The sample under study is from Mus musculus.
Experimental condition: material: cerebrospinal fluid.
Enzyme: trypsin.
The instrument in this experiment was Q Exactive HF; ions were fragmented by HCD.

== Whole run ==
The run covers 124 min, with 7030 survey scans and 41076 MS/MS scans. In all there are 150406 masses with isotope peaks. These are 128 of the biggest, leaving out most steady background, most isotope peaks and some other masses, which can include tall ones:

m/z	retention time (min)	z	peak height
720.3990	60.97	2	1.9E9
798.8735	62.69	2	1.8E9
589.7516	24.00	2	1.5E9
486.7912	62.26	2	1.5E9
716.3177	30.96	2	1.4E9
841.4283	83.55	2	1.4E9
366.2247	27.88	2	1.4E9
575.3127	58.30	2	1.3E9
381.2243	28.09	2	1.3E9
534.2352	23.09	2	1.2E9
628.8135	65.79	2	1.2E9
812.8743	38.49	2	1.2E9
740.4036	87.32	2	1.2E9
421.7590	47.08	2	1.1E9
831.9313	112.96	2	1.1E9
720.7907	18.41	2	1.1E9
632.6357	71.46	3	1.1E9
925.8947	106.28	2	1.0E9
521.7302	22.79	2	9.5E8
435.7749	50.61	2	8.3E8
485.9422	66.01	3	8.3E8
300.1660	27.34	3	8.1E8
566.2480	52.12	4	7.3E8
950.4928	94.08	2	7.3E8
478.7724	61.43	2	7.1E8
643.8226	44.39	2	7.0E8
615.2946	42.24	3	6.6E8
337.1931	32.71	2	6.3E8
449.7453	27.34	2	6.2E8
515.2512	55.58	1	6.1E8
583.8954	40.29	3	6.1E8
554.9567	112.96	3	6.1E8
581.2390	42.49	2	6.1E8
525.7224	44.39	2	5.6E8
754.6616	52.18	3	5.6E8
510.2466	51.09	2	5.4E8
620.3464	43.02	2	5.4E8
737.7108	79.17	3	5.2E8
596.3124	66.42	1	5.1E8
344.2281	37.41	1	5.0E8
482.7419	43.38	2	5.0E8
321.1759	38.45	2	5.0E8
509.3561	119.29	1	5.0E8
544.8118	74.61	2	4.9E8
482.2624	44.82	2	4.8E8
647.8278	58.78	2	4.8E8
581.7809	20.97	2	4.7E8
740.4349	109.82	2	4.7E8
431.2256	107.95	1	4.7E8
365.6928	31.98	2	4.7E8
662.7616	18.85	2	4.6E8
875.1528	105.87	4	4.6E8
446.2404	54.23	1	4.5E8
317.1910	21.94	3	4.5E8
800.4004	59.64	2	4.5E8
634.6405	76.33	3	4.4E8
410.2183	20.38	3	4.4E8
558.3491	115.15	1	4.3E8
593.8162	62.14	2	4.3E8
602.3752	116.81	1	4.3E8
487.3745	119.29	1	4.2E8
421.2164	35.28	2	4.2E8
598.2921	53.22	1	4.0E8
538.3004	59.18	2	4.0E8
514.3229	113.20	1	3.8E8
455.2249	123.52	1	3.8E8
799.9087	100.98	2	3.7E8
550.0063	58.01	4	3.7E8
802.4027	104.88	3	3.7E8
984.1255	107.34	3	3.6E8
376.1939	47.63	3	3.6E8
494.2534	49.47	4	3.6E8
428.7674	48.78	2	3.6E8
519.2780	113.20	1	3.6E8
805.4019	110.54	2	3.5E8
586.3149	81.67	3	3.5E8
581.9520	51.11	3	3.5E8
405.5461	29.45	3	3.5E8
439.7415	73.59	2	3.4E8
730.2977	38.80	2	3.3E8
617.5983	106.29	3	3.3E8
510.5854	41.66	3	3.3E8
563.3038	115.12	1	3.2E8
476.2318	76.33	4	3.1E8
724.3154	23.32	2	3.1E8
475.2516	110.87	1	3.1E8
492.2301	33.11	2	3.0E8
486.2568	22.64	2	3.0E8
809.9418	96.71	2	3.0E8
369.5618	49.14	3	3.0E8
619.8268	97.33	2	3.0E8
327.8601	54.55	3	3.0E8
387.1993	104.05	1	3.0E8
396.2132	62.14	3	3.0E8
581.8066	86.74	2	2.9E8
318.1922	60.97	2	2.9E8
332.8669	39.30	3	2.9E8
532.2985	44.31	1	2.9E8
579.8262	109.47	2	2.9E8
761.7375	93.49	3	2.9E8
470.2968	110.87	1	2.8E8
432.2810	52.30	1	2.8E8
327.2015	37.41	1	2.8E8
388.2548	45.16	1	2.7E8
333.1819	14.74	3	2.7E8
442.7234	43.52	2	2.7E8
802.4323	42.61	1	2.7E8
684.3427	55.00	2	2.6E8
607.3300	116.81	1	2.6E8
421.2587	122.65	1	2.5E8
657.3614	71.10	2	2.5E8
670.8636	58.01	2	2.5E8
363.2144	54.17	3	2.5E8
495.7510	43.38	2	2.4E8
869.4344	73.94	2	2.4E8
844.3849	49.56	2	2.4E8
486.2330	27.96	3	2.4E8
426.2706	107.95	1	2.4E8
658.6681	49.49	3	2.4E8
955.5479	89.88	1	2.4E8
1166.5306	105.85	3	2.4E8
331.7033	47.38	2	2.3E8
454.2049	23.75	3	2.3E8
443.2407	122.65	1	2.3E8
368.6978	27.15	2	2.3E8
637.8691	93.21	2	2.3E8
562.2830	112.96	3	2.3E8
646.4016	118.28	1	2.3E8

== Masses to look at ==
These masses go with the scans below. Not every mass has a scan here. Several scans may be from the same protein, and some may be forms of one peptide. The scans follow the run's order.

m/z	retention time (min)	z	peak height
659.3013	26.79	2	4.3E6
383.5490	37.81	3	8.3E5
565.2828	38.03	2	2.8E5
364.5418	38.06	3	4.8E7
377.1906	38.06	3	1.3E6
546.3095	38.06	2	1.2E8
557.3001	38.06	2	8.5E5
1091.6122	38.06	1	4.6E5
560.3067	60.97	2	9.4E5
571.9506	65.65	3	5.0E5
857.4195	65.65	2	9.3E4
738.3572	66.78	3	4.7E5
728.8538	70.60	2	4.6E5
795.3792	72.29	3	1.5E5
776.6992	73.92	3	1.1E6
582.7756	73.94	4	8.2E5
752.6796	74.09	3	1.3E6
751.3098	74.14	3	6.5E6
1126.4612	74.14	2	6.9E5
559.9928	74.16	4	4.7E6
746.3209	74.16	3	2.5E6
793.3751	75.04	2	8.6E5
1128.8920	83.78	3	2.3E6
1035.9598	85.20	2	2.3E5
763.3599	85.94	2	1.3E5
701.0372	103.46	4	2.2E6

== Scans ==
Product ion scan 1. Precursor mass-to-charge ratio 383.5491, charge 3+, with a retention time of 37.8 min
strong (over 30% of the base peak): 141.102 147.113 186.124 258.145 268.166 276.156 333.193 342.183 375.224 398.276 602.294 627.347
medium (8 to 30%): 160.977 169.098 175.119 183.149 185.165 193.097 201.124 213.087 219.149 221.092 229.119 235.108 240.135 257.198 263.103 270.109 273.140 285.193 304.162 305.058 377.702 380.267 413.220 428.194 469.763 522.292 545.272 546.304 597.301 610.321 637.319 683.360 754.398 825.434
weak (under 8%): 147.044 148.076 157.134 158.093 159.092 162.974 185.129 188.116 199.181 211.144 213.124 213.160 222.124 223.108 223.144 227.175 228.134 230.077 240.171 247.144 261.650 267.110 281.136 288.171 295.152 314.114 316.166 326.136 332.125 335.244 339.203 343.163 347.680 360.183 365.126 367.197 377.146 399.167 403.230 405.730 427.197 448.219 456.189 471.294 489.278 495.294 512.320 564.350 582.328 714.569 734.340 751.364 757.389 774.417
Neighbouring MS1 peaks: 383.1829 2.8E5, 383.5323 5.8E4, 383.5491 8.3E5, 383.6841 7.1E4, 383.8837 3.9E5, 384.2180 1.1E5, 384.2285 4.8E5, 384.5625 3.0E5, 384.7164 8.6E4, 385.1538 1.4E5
Ranked matches:
1. K(+57.02)VINDFVEK (0.50)
2. (+57.02)-KVINDFVEK (0.40)
Source protein: Alpha-1-antitrypsin 1-3 (Serpina1c, Q00896) (or a close relative)
Annotated peaks for the leading candidate:
147.11	y1
188.12	y3^2+
257.20	a2
258.15	y2-H2O
261.65	y4^2+
268.17	b2-NH3
276.16	y2
285.19	b2
343.16	internal IND
375.22	y3
377.15	internal NDF
380.27	b3-H2O
398.28	b3
495.29	b4-NH3
512.32	b4
522.29	y4
610.32	b5-NH3
627.35	b5
637.32	y5
734.34	y6-NH3
751.36	y6
757.39	b6-NH3
774.42	b6

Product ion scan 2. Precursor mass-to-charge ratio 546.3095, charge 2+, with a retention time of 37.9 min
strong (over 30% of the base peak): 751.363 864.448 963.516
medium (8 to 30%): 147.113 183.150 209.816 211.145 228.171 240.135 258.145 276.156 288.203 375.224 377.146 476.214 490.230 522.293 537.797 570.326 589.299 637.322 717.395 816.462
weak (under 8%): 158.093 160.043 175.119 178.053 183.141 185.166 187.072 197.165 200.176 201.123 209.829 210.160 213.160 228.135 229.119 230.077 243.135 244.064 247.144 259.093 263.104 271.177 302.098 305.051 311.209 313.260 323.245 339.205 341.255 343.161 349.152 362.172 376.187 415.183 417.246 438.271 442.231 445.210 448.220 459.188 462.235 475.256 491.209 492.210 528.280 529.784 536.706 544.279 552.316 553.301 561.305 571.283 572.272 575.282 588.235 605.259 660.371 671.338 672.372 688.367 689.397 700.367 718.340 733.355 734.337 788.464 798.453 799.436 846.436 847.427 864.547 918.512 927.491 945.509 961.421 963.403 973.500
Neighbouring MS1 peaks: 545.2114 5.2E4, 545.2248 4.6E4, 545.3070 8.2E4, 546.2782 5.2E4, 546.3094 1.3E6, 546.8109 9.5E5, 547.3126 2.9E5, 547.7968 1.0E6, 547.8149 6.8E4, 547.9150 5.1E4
Ranked matches:
1. KVINDFVEK (0.99)
Source protein: Alpha-1-antitrypsin 1-3 (Serpina1c, Q00896) (or a close relative)
Annotated peaks:
147.11	y1
185.17	internal VI-CO
200.18	a2
201.12	internal VE-CO
210.16	b2-H2O
211.15	b2-NH3
213.16	internal VI
228.14	internal IN
228.17	b2
229.12	internal VE
230.08	internal ND
247.14	internal FV
258.15	y2-H2O
263.10	internal DF
276.16	y2
313.26	a3
323.25	b3-H2O
341.26	b3
343.16	internal IND
362.17	internal DFV
375.22	y3
376.19	y6^2+
377.15	internal NDF
438.27	b4-NH3
442.23	internal VIND
476.21	internal NDFV
490.23	internal INDF
522.29	y4
537.80	prec-NH3^2+
552.32	b5-H2O
553.30	b5-NH3
570.33	b5
637.32	y5
689.40	a6
700.37	b6-NH3
717.40	b6
733.36	y6-H2O
734.34	y6-NH3
751.36	y6
788.46	a7
798.45	b7-H2O
799.44	b7-NH3
816.46	b7
846.44	y7-H2O
847.43	y7-NH3
864.45	y7
927.49	b8-H2O
945.51	b8
963.52	y8

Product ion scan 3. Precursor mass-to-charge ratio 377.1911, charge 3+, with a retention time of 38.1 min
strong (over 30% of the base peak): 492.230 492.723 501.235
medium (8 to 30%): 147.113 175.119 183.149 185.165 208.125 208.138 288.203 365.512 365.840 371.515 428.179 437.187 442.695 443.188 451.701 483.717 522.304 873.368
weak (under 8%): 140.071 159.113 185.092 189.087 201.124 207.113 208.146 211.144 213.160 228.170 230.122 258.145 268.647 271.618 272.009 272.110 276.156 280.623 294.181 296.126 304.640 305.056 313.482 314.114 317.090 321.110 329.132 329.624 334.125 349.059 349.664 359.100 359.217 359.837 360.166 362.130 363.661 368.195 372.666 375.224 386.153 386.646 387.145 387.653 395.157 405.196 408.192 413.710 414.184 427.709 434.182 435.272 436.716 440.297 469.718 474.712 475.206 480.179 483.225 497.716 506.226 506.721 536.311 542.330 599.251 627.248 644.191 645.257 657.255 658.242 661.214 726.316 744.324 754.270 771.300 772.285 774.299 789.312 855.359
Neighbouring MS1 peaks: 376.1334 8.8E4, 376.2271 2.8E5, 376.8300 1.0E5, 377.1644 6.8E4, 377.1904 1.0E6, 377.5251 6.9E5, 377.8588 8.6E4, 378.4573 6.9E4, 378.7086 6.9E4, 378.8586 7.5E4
Against scan 2, the neutral mass is about 37.95 Da heavier. Shared peaks include scan 2's b2, y1, y2 and y3. Shifted by that mass, divided by the ion's charge: scan 2's y6 to 789.31, y6^2+ to 395.16.
Ranked matches:
1. KVINDFVEK + a calcium ion in place of two protons (+37.947 Da) (site open) (0.90)
Source protein: Alpha-1-antitrypsin 1-3 (Serpina1c, Q00896) (or a close relative)
Annotated peaks:
147.11	y1
185.17	internal VI-CO
211.14	b2-NH3
213.16	internal VI
228.17	b2
258.15	y2-H2O
276.16	y2
296.13	b5-NH3^2+
304.64	b5^2+
329.13	y5-H2O^2+
329.62	y5-NH3^2+
371.52	prec-NH3^3+
375.22	y3
386.15	y6-H2O^2+
386.65	y6-NH3^2+
395.16	y6^2+
427.71	b7^2+
442.70	y7-H2O^2+
443.19	y7-NH3^2+
451.70	y7^2+
480.18	internal VIND(+37.95)
483.23	b8-H2O^2+
483.72	b8-NH3^2+
492.23	b8^2+
492.72	y8-NH3^2+
501.24	y8^2+
657.26	y5-H2O
658.24	y5-NH3
771.30	y6-H2O
772.29	y6-NH3
789.31	y6

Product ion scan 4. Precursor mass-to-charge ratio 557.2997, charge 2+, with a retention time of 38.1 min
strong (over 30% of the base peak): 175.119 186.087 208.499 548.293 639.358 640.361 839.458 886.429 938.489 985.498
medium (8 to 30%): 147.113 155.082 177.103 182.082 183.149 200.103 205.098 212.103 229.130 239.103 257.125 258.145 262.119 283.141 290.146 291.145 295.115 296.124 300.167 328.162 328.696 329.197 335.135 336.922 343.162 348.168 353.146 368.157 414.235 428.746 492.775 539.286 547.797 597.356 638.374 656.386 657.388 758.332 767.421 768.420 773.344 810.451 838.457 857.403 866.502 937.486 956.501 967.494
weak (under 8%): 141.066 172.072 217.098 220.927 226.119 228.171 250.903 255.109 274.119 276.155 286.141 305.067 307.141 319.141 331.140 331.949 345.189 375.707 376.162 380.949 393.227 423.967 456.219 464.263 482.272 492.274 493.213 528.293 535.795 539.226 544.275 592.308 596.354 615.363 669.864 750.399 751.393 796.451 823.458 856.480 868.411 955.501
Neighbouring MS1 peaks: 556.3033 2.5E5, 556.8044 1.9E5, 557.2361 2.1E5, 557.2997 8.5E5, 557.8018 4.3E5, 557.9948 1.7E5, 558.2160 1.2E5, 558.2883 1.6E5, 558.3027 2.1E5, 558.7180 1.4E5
Relative to scan 2, the neutral mass is about 21.98 Da heavier. Recurring here: that scan's b2, y1 and y2. Shifted by that mass: that scan's b5 to 592.31, b8 to 967.49, y6 to 773.34, y7 to 886.43, y8 to 985.50.
Ranked matches:
1. KVINDFVEK and a sodium ion in place of a proton (+21.982 Da), position not fixed by the fragments (0.75)
Source protein: Alpha-1-antitrypsin 1-3 (Serpina1c, Q00896) (or a close relative), if the peptide is right
Annotated peaks:
147.11	y1
228.17	b2
258.15	y2-H2O
276.16	y2
548.29	prec-H2O^2+
592.31	b5
773.34	y6
868.41	y7-H2O
886.43	y7
967.49	b8
985.50	y8

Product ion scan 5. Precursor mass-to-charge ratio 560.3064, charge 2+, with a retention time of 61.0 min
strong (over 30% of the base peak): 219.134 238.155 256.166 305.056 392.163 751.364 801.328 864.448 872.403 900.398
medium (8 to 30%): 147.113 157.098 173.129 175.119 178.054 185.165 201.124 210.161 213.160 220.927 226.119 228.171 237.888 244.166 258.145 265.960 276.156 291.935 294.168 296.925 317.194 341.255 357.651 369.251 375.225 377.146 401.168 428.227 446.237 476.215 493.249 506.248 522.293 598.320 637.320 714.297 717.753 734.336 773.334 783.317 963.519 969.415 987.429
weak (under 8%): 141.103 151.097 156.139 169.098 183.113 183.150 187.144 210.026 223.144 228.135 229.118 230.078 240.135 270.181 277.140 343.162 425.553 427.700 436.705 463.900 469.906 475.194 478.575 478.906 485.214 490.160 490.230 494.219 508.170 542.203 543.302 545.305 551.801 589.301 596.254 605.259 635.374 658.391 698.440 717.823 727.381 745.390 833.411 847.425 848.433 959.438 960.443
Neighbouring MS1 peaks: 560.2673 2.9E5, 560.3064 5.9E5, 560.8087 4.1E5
Against scan 2, the neutral mass is about 27.99 Da heavier. Recurring here: that scan's y1, y2, y3, y4, y5, y6, y7 and y8. Shifted by that mass: that scan's b2 to 256.17, b3 to 369.25, b5 to 598.32, b6 to 745.39.
Ranked matches:
1. (+27.99)-KVINDFVEK (0.90)
Source protein: Alpha-1-antitrypsin 1-3 (Serpina1c, Q00896) (or a close relative)
Annotated peaks:
147.11	y1
157.10	b1
228.17	a2
238.16	b2-H2O
256.17	b2
258.15	y2-H2O
276.16	y2
341.26	a3
343.16	internal IND
369.25	b3
375.23	y3
377.15	internal NDF
476.22	internal NDFV
490.23	internal INDF
522.29	y4
598.32	b5
637.32	y5
727.38	b6-H2O
734.34	y6-NH3
745.39	b6
751.36	y6
847.43	y7-NH3
864.45	y7
963.52	y8

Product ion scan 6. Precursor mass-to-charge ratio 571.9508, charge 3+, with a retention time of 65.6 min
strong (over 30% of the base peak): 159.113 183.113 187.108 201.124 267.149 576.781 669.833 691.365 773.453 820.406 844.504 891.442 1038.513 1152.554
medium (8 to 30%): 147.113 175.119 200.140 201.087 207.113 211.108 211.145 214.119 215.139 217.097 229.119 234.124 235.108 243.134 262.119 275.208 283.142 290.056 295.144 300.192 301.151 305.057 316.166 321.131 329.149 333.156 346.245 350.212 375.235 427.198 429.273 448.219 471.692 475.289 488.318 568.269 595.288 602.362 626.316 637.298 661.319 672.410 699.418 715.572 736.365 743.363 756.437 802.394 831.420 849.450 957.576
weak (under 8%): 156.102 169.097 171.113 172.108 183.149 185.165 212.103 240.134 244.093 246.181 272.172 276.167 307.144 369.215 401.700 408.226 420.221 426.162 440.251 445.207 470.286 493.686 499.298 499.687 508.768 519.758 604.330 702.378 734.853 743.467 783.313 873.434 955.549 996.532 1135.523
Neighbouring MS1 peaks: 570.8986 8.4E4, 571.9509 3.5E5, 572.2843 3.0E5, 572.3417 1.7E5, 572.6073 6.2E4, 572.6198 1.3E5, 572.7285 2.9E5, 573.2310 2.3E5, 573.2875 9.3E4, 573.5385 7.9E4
Ranked matches:
1. EVFSVNFAESEEAKK (0.99)
Source protein: Alpha-1-antitrypsin 1-3 (Serpina1c, Q00896) (or a close relative)
Annotated peaks:
147.11	y1
201.12	a2
211.11	b2-H2O
229.12	b2
275.21	y2
283.14	internal SVN-H2O
301.15	internal SVN
333.16	internal NFA
346.25	y3
401.70	y7-H2O^2+
445.21	b4-H2O
448.22	internal FSVN
475.29	y4
519.76	y9^2+
568.27	y10-NH3^2+
576.78	y10^2+
604.33	y5
626.32	y11^2+
661.32	y12-NH3^2+
669.83	y12^2+
691.37	y6
734.85	y13-NH3^2+
743.36	y13^2+
802.39	y7-H2O
820.41	y7
873.43	y8-H2O
891.44	y8
1038.51	y9
1135.52	y10-NH3
1152.55	y10

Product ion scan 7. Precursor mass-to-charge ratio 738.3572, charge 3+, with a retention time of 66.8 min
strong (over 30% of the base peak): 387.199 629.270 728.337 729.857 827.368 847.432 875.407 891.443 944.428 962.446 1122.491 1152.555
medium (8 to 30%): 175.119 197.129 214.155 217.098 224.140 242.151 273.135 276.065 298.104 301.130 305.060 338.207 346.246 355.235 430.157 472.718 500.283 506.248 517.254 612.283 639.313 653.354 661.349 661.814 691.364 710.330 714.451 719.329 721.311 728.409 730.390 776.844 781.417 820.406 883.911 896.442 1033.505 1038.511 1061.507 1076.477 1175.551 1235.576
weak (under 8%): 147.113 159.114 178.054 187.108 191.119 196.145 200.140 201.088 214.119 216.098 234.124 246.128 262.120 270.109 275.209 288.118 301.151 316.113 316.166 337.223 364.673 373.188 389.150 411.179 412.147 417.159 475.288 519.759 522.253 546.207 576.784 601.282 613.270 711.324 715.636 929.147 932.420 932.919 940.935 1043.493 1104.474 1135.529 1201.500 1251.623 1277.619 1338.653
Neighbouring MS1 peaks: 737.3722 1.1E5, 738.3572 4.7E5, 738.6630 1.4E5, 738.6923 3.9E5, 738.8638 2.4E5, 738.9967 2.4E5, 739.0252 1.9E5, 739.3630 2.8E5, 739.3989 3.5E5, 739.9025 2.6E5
Relative to scan 6, the neutral mass is about 499.22 Da heavier. Shared peaks include scan 6's y4, y6, y7, y8, y9, y9^2+, y10 and y10^2+. Shifted by that mass: that scan's b2 to 728.34 (b6 here).
Ranked matches:
1. HYQAEVFSVNFAESEEAKK (0.99)
Source protein: Alpha-1-antitrypsin 1-3 (Serpina1c, Q00896) (or a close relative)
Annotated peaks:
147.11	y1
270.11	internal AES-H2O
273.14	a2
275.21	y2
288.12	internal AES
301.13	b2
301.15	internal SVN
346.25	y3
364.67	b6^2+
411.18	b3-H2O
417.16	internal AESE
472.72	b8-H2O^2+
475.29	y4
519.76	y9^2+
522.25	b9-H2O^2+
576.78	y10^2+
629.27	b5
661.81	b11^2+
691.36	y6
710.33	b6-H2O
728.34	b6
820.41	y7
875.41	b7
891.44	y8
944.43	b8-H2O
962.45	b8
1038.51	y9
1043.49	b9-H2O
1061.51	b9
1135.53	y10-NH3
1152.56	y10
1175.55	b10
1251.62	y11
1338.65	y12

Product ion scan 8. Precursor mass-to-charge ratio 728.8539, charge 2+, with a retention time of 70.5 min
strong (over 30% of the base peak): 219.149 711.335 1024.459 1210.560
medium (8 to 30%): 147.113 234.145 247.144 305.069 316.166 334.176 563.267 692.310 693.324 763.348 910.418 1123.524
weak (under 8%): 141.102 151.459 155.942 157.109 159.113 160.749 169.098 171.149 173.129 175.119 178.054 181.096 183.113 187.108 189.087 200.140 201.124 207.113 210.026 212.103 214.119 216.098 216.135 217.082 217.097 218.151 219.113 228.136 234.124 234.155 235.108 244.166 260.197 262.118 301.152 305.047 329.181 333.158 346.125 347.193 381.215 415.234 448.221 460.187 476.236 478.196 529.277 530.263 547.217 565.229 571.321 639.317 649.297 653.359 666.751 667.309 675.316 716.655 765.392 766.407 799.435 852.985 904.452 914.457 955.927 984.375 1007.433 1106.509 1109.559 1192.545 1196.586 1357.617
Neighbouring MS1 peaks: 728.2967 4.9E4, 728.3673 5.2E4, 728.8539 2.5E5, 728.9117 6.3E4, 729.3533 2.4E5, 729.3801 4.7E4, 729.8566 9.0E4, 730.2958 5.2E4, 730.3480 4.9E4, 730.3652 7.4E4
Against scan 6, the neutral mass is about 257.14 Da lighter. The peaks in common include scan 6's y1. Shifted by that mass: scan 6's y4 to 218.15 (y2 here), y5 to 347.19 (y3 here), y7 to 563.27 (y5 here).
Ranked matches:
1. VFSVNFAESEEAK (0.99)
Source protein: Alpha-1-antitrypsin 1-3 (Serpina1c, Q00896) (or a close relative)
Annotated peaks:
147.11	y1
159.11	internal SV-CO
169.10	internal SV-H2O
187.11	internal SV
189.09	internal ES-CO
200.14	y2-H2O
201.12	y2-NH3
207.11	internal FS-CO
214.12	internal VN
217.08	internal ES
217.10	internal FS-H2O
218.15	y2
219.11	internal FA
219.15	a2
234.12	internal NF-CO
235.11	internal FS
247.14	b2
262.12	internal NF
301.15	internal SVN
316.17	b3-H2O
329.18	y3-H2O
333.16	internal NFA
334.18	b3
346.13	internal ESE
347.19	y3
415.23	b4-H2O
448.22	internal FSVN
476.24	y4
529.28	b5-H2O
530.26	b5-NH3
563.27	y5
692.31	y6
763.35	y7
765.39	b7
910.42	y8
1007.43	y9-NH3
1024.46	y9
1106.51	y10-NH3
1123.52	y10
1192.55	y11-H2O
1210.56	y11
1357.62	y12

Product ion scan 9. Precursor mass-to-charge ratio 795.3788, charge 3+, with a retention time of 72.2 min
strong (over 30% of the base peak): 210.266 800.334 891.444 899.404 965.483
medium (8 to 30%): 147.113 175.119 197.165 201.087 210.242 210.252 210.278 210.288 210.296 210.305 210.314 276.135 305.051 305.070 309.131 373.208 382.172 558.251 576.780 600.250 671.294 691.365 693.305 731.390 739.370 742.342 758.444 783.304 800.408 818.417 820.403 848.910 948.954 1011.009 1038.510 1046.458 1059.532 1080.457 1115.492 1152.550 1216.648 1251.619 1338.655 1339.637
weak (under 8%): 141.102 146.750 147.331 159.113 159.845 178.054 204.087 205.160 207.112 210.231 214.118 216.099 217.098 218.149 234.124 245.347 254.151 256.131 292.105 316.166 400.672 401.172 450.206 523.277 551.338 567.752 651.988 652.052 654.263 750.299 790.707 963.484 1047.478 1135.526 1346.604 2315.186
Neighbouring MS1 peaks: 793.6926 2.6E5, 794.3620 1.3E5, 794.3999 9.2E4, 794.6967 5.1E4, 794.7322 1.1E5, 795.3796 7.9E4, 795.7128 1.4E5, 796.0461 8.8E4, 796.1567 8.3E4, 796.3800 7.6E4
Compared with scan 7, the neutral mass is about 171.06 Da heavier. Shared peaks include scan 7's y6, y7, y8, y9, y10, y10^2+, y11 and y12. Shifted by that mass, divided by the ion's charge: that scan's b5 to 800.33 (b6 here), b6 to 899.40 (b7 here), b6^2+ to 450.21 (b7^2+ here), b7 to 1046.46 (b8 here), b10 to 1346.60 (b11 here).
Ranked matches:
1. (+57.02)-NHYQAEVFSVNFAESEEAKK (0.65)
2. NH(+57.02)YQAEVFSVNFAESEEAKK (0.05)
Source protein: Alpha-1-antitrypsin 1-3 (Serpina1c, Q00896) (or a close relative), if the peptide is right
Annotated peaks for the leading candidate:
147.11	y1
292.11	b2-NH3
309.13	b2
400.67	b6^2+
450.21	b7^2+
558.25	b9-H2O^2+
576.78	y10^2+
600.25	b4
654.26	b5-NH3
671.29	b5
691.37	y6
783.30	b6-NH3
800.33	b6
820.40	y7
848.91	y15-NH3^2+
891.44	y8
899.40	b7
1038.51	y9
1046.46	b8
1115.49	b9-H2O
1135.53	y10-NH3
1152.55	y10
1251.62	y11
1338.66	y12
1346.60	b11

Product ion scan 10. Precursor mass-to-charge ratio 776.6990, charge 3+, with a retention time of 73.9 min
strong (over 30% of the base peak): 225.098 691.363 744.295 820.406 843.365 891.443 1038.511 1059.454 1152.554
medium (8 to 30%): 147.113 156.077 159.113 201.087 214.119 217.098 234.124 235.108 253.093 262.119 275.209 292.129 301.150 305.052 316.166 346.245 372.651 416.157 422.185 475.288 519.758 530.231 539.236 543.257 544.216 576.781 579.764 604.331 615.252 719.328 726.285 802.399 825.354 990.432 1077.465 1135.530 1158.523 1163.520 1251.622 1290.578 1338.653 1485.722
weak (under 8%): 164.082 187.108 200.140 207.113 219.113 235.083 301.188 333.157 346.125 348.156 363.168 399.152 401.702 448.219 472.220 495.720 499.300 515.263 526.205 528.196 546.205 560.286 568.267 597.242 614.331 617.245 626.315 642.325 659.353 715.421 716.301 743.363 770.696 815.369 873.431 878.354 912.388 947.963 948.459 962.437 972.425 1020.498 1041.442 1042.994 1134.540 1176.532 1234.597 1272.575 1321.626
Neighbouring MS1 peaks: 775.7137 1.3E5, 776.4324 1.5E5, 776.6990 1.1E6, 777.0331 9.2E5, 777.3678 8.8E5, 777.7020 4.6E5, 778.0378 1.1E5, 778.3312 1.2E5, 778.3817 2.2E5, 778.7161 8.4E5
Compared with scan 7, this peptide measures about 115.03 Da heavier. Recurring here: scan 7's y7, y8, y9, y9^2+, y10, y10^2+, y11 and y12. Moved by the same mass, divided by the ion's charge: that scan's b2 to 416.16 (b3 here), b5 to 744.30 (b6 here), b6 to 843.37 (b7 here), b6^2+ to 422.19 (b7^2+ here), b7 to 990.43 (b8 here).
Ranked matches:
1. N(+0.98)HYQAEVFSVNFAESEEAKK (0.95)
Source protein: Alpha-1-antitrypsin 1-3 (Serpina1c, Q00896) (or a close relative)
Annotated peaks:
147.11	y1
159.11	internal SV-CO
187.11	internal SV
200.14	internal AK
201.09	internal AE
207.11	internal FS-CO
214.12	internal VN
217.10	internal FS-H2O
219.11	internal FA
225.10	a2
234.12	internal NF-CO
235.08	b2-H2O
235.11	internal FS
253.09	b2
262.12	internal NF
275.21	y2
292.13	internal YQ
301.15	internal SVN
333.16	internal NFA
346.13	internal ESE
346.25	y3
348.16	internal FAE
363.17	internal YQA
372.65	b6^2+
401.70	y7-H2O^2+
416.16	b3
422.19	b7^2+
448.22	internal FSVN
475.29	y4
495.72	b8^2+
519.76	y9^2+
526.21	b4-H2O
530.23	b9-H2O^2+
539.24	b9^2+
544.22	b4
568.27	y10-NH3^2+
576.78	y10^2+
579.76	b10-H2O^2+
597.24	b5-H2O
604.33	y5
615.25	b5
626.32	y11^2+
691.36	y6
716.30	a6
719.33	b12^2+
726.29	b6-H2O
743.36	y13^2+
744.30	b6
770.70	prec-H2O^3+
802.40	y7-H2O
815.37	a7
820.41	y7
825.35	b7-H2O
843.37	b7
873.43	y8-H2O
891.44	y8
947.96	y17-H2O^2+
948.46	y17-NH3^2+
962.44	a8
972.43	b8-H2O
990.43	b8
1020.50	y9-H2O
1038.51	y9
1059.45	b9-H2O
1077.47	b9
1134.54	y10-H2O
1135.53	y10-NH3
1152.55	y10
1158.52	b10-H2O
1176.53	b10
1234.60	y11-NH3
1251.62	y11
1272.58	b11-H2O
1290.58	b11
1321.63	y12-NH3
1338.65	y12
1485.72	y13

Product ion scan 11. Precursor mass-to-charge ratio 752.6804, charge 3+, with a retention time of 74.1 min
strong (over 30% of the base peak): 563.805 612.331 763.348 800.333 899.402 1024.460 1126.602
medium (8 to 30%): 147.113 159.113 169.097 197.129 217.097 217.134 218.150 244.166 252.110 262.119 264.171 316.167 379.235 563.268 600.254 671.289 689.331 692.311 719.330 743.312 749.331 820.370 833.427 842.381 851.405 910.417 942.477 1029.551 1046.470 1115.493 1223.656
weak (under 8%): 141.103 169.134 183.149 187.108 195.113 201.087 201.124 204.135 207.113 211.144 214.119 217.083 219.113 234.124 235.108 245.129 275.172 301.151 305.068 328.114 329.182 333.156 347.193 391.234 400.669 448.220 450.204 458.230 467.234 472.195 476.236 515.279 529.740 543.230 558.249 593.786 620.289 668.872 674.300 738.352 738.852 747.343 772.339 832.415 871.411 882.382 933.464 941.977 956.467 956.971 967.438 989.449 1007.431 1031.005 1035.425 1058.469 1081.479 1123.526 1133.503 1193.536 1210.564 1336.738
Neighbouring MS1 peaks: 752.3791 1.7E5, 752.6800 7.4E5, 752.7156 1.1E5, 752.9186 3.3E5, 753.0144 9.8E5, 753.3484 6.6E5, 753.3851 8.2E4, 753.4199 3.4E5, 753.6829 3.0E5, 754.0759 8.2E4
Ranked matches: no confident match

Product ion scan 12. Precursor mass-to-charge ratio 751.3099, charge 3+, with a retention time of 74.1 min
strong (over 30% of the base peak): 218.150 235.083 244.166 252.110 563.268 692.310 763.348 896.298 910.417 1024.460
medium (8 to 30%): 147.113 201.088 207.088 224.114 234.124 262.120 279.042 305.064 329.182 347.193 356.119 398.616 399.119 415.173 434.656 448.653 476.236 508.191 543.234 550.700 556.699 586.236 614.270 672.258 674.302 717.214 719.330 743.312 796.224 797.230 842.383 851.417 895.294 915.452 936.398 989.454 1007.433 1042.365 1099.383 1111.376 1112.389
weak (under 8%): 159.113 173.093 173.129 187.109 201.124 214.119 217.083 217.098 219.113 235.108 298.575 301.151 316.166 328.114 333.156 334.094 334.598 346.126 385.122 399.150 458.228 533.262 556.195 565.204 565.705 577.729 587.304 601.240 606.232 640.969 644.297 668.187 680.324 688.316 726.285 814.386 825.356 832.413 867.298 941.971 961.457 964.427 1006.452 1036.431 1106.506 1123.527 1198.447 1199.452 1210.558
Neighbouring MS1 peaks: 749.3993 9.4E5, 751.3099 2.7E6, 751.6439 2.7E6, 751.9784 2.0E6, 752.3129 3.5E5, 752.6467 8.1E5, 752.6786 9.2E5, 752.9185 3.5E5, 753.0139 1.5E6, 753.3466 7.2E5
Against scan 8, the neutral mass is about 795.21 Da heavier. Shared peaks include scan 8's y4, y5, y6, y7, y8, y9, y10 and y11. Shifted by that mass: that scan's b2 to 1042.37 (b8 here).
Ranked matches:
1. NHYQAEVFSVNFAESEEAK with an iron(III) ion in place of three protons (+52.911 Da) (unlocalised) (0.90)
Source protein: Alpha-1-antitrypsin 1-3 (Serpina1c, Q00896) (or a close relative)
Annotated peaks:
147.11	y1
159.11	internal SV-CO
173.09	internal AE-CO
187.11	internal SV
201.09	internal AE
201.12	y2-NH3
214.12	internal VN
217.08	internal ES
217.10	internal FS-H2O
218.15	y2
219.11	internal FA
224.11	a2
234.12	internal NF-CO
235.08	b2-NH3
235.11	internal FS
252.11	b2
262.12	internal NF
301.15	internal SVN
328.11	internal ESE-H2O
329.18	y3-H2O
333.16	internal NFA
346.13	internal ESE
347.19	y3
398.62	b6^2+
415.17	b3
458.23	y4-H2O
476.24	y4
543.23	b4
556.20	b9-H2O^2+
563.27	y5
565.20	b9^2+
614.27	b5
674.30	y6-H2O
692.31	y6
763.35	y7
796.22	b6
867.30	a7
895.29	b7
896.30	b7 M+1
910.42	y8
1006.45	y9-H2O
1007.43	y9-NH3
1024.46	y9
1042.37	b8
1106.51	y10-NH3
1111.38	b9-H2O
1123.53	y10
1210.56	y11

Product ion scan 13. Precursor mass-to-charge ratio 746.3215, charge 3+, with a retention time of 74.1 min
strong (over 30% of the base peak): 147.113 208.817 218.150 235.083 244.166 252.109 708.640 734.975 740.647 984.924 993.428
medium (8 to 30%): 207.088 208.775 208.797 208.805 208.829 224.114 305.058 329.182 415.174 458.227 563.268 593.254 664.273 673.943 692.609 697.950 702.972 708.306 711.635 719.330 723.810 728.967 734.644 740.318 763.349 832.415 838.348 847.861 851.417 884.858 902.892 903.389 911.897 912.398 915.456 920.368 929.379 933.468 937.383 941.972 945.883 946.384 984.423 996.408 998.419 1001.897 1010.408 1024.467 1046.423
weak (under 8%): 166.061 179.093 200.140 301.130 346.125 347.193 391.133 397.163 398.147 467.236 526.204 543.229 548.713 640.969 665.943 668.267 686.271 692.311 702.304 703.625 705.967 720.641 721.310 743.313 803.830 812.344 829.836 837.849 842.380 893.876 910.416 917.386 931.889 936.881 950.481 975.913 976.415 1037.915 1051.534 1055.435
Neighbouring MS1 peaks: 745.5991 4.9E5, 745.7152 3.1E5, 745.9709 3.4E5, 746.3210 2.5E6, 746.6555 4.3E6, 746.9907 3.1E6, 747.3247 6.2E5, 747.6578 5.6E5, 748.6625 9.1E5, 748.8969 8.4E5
Relative to scan 12, this peptide measures about 14.97 Da lighter. Recurring here: scan 12's y1, y2, y3, y5, y6, y7, y8 and y9. Moved by the same mass, divided by the ion's charge: that scan's b6^2+ to 391.13.
Ranked matches:
1. NHYQAEVFSVNFAESEEAK + a calcium ion in place of two protons (+37.947 Da) (site open) (0.90)
Source protein: Alpha-1-antitrypsin 1-3 (Serpina1c, Q00896) (or a close relative)
Annotated peaks:
147.11	y1
200.14	y2-H2O
218.15	y2
224.11	a2
235.08	b2-NH3
252.11	b2
301.13	internal HY
329.18	y3-H2O
346.13	internal ESE
347.19	y3
391.13	b6^2+
397.16	b3-H2O
398.15	b3-NH3
415.17	b3
458.23	y4-H2O
526.20	b4-NH3
543.23	b4
548.71	b9-H2O^2+
563.27	y5
664.27	b11^2+
692.31	y6
708.31	y18^3+
708.64	y18^3+ M+1
740.32	prec-H2O^3+
740.65	prec-NH3^3+
763.35	y7
803.83	y14-NH3^2+
812.34	y14^2+
837.85	b14^2+
847.86	y15^2+
902.89	y16-H2O^2+
903.39	y16-NH3^2+
910.42	y8
911.90	y16^2+
912.40	y16^2+ M+1
936.88	b16-H2O^2+
937.38	b16-H2O^2+ M+1
945.88	b16^2+
946.38	b16^2+ M+1
984.42	y17-H2O^2+
984.92	y17-H2O^2+ M+1
993.43	y17^2+
1001.90	b17-NH3^2+
1010.41	b17^2+
1024.47	y9

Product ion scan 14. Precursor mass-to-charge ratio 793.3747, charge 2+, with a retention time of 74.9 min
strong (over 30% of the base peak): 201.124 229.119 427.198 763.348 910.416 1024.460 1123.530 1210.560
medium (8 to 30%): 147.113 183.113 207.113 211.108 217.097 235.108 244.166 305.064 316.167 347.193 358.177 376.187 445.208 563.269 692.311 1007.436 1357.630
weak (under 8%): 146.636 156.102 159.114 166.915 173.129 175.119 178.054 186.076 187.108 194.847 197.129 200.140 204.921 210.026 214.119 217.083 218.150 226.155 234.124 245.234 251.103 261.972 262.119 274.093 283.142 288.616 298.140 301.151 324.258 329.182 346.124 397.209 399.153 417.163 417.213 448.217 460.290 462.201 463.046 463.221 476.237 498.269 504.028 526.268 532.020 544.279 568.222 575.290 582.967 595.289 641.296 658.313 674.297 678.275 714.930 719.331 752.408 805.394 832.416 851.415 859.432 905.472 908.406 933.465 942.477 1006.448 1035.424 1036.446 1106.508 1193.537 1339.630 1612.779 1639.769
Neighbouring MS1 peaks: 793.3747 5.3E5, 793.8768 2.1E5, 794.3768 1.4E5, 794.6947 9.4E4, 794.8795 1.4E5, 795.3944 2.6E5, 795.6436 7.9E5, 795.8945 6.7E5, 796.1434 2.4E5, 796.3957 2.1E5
Relative to scan 6, this peptide measures about 128.10 Da lighter. Shared peaks include scan 6's b2 and y1. Moved by the same mass: that scan's y3 to 218.15 (y2 here), y4 to 347.19 (y3 here), y5 to 476.24 (y4 here), y6 to 563.27 (y5 here), y7 to 692.31 (y6 here).
Ranked matches:
1. EVFSVNFAESEEAK (0.99)
Source protein: Alpha-1-antitrypsin 1-3 (Serpina1c, Q00896) (or a close relative)
Annotated peaks:
147.11	y1
159.11	internal SV-CO
187.11	internal SV
200.14	y2-H2O
201.12	a2
207.11	internal FS-CO
211.11	b2-H2O
214.12	internal VN
217.08	internal ES
217.10	internal FS-H2O
218.15	y2
229.12	b2
234.12	internal NF-CO
235.11	internal FS
262.12	internal NF
283.14	internal SVN-H2O
301.15	internal SVN
329.18	y3-H2O
346.12	internal ESE
347.19	y3
358.18	b3-H2O
376.19	b3
417.16	internal AESE
445.21	b4-H2O
448.22	internal FSVN
462.20	internal NFAE
463.22	b4
476.24	y4
544.28	b5-H2O
563.27	y5
674.30	y6-H2O
692.31	y6
763.35	y7
805.39	b7-H2O
910.42	y8
1006.45	b9-NH3
1007.44	y9-NH3
1024.46	y9
1106.51	y10-NH3
1123.53	y10
1193.54	y11-NH3
1210.56	y11
1339.63	y12-H2O
1357.63	y12

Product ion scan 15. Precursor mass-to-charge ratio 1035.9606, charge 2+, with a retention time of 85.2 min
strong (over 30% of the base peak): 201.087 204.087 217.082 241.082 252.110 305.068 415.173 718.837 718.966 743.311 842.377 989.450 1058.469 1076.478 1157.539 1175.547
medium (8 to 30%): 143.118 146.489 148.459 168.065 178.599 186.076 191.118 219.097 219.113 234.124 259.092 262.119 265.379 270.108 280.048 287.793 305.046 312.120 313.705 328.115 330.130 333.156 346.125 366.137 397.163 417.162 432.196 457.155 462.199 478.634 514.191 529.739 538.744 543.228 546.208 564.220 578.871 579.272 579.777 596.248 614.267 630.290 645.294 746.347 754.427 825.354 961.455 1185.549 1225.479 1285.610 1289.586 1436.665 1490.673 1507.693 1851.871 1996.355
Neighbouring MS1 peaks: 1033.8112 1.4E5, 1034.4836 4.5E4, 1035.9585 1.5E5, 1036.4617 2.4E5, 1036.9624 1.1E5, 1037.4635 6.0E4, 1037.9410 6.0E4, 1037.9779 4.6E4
Relative to scan 13, the neutral mass is about 166.04 Da lighter. The peaks in common include that scan's b2, b3 and b4.
Ranked matches:
1. NHYQAEVFSVNFAESEEA (0.99)
Source protein: Alpha-1-antitrypsin 1-3 (Serpina1c, Q00896) (or a close relative)
Annotated peaks:
191.12	internal FA-CO
201.09	y2-H2O
217.08	internal ES
219.10	y2
219.11	internal FA
234.12	internal NF-CO
241.08	internal EE-H2O
252.11	b2
259.09	internal EE
262.12	internal NF
328.12	internal ESE-H2O
330.13	y3-H2O
333.16	internal NFA
346.13	internal ESE
397.16	b3-H2O
415.17	b3
417.16	y4-H2O
462.20	internal NFAE
529.74	b9-H2O^2+
538.74	b9^2+
543.23	b4
546.21	y5-H2O
564.22	y5
579.27	b10-H2O^2+
579.78	b10-H2O^2+ M+1
596.25	b5-H2O
614.27	b5
645.29	b11^2+
718.84	b12^2+
743.31	b6
825.35	b7-NH3
842.38	b7
961.46	a8
989.45	b8
1058.47	b9-H2O
1076.48	b9
1157.54	b10-H2O
1175.55	b10
1289.59	b11
1436.67	b12
1490.67	b13-NH3
1507.69	b13

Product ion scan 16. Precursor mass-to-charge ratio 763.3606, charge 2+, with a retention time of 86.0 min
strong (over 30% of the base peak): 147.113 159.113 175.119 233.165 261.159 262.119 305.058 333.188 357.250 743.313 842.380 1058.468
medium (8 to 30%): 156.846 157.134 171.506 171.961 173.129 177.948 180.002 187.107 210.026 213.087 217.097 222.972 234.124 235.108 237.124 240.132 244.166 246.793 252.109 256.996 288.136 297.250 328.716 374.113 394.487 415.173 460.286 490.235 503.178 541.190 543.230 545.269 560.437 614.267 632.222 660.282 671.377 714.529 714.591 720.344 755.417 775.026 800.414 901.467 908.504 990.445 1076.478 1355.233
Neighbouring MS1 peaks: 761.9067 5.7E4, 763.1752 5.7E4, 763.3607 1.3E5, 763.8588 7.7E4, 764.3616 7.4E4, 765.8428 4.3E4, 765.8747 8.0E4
Against scan 15, the neutral mass is about 545.20 Da lighter. The peaks in common include that scan's b2, b3, b4, b5, b6, b7 and b9.
Ranked matches:
1. NHYQAEVFSVNFA (0.99)
Source protein: Alpha-1-antitrypsin 1-3 (Serpina1c, Q00896) (or a close relative)
Annotated peaks:
237.12	y2
252.11	b2
415.17	b3
543.23	b4
614.27	b5
743.31	b6
842.38	b7
1058.47	b9-H2O
1076.48	b9

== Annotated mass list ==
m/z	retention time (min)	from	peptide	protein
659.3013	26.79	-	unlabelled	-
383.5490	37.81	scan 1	K(+57.02)VINDFVEK (site uncertain)	Serpina1c (or a close relative)
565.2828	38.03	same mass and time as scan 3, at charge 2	KVINDFVEK with a calcium ion in place of two protons (+37.947 Da); the site is not settled	Serpina1c (or a close relative)
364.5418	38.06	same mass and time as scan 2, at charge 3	KVINDFVEK	Serpina1c (or a close relative)
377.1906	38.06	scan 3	KVINDFVEK + a calcium ion in place of two protons (+37.947 Da) (site open)	Serpina1c (or a close relative)
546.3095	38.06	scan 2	KVINDFVEK	Serpina1c (or a close relative)
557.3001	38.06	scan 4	KVINDFVEK + a sodium ion in place of a proton (+21.982 Da) (site open) (uncertain)	Serpina1c (or a close relative), if the peptide is right
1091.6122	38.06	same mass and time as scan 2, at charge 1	KVINDFVEK	Serpina1c (or a close relative)
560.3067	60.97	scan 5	(+27.99)-KVINDFVEK	Serpina1c (or a close relative)
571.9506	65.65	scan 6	EVFSVNFAESEEAKK	Serpina1c (or a close relative)
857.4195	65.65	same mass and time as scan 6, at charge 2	EVFSVNFAESEEAKK	Serpina1c (or a close relative)
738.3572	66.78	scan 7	HYQAEVFSVNFAESEEAKK	Serpina1c (or a close relative)
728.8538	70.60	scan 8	VFSVNFAESEEAK	Serpina1c (or a close relative)
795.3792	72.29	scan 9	(+57.02)-NHYQAEVFSVNFAESEEAKK (uncertain)	Serpina1c (or a close relative), if the peptide is right
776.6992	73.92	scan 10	N(+0.98)HYQAEVFSVNFAESEEAKK	Serpina1c (or a close relative)
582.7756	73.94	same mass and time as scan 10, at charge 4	N(+0.98)HYQAEVFSVNFAESEEAKK	Serpina1c (or a close relative)
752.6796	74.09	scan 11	unlabelled	-
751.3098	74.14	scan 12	NHYQAEVFSVNFAESEEAK + an iron(III) ion in place of three protons (+52.911 Da) (site open)	Serpina1c (or a close relative)
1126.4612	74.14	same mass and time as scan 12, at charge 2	NHYQAEVFSVNFAESEEAK, carrying an iron(III) ion in place of three protons (+52.911 Da) at an undetermined site	Serpina1c (or a close relative)
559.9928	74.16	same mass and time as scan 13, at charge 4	NHYQAEVFSVNFAESEEAK with a calcium ion in place of two protons (+37.947 Da) (unlocalised)	Serpina1c (or a close relative)
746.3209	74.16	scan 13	NHYQAEVFSVNFAESEEAK plus a calcium ion in place of two protons (+37.947 Da), site not determined	Serpina1c (or a close relative)
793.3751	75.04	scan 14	EVFSVNFAESEEAK	Serpina1c (or a close relative)
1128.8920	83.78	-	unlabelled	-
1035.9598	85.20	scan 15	NHYQAEVFSVNFAESEEA	Serpina1c (or a close relative)
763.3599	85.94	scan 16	NHYQAEVFSVNFA	Serpina1c (or a close relative)
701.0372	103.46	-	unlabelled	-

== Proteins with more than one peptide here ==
- Scans 1, 2, 3, 5, 6, 7, 8, 10, 12, 13, 14, 15 and 16: 9 peptides of Alpha-1-antitrypsin 1-3 (Serpina1c, Q00896). These scans cover residues 154-181 of its 412 residues. Each could also come from a close relative. Scans 4 and 9 may belong here too.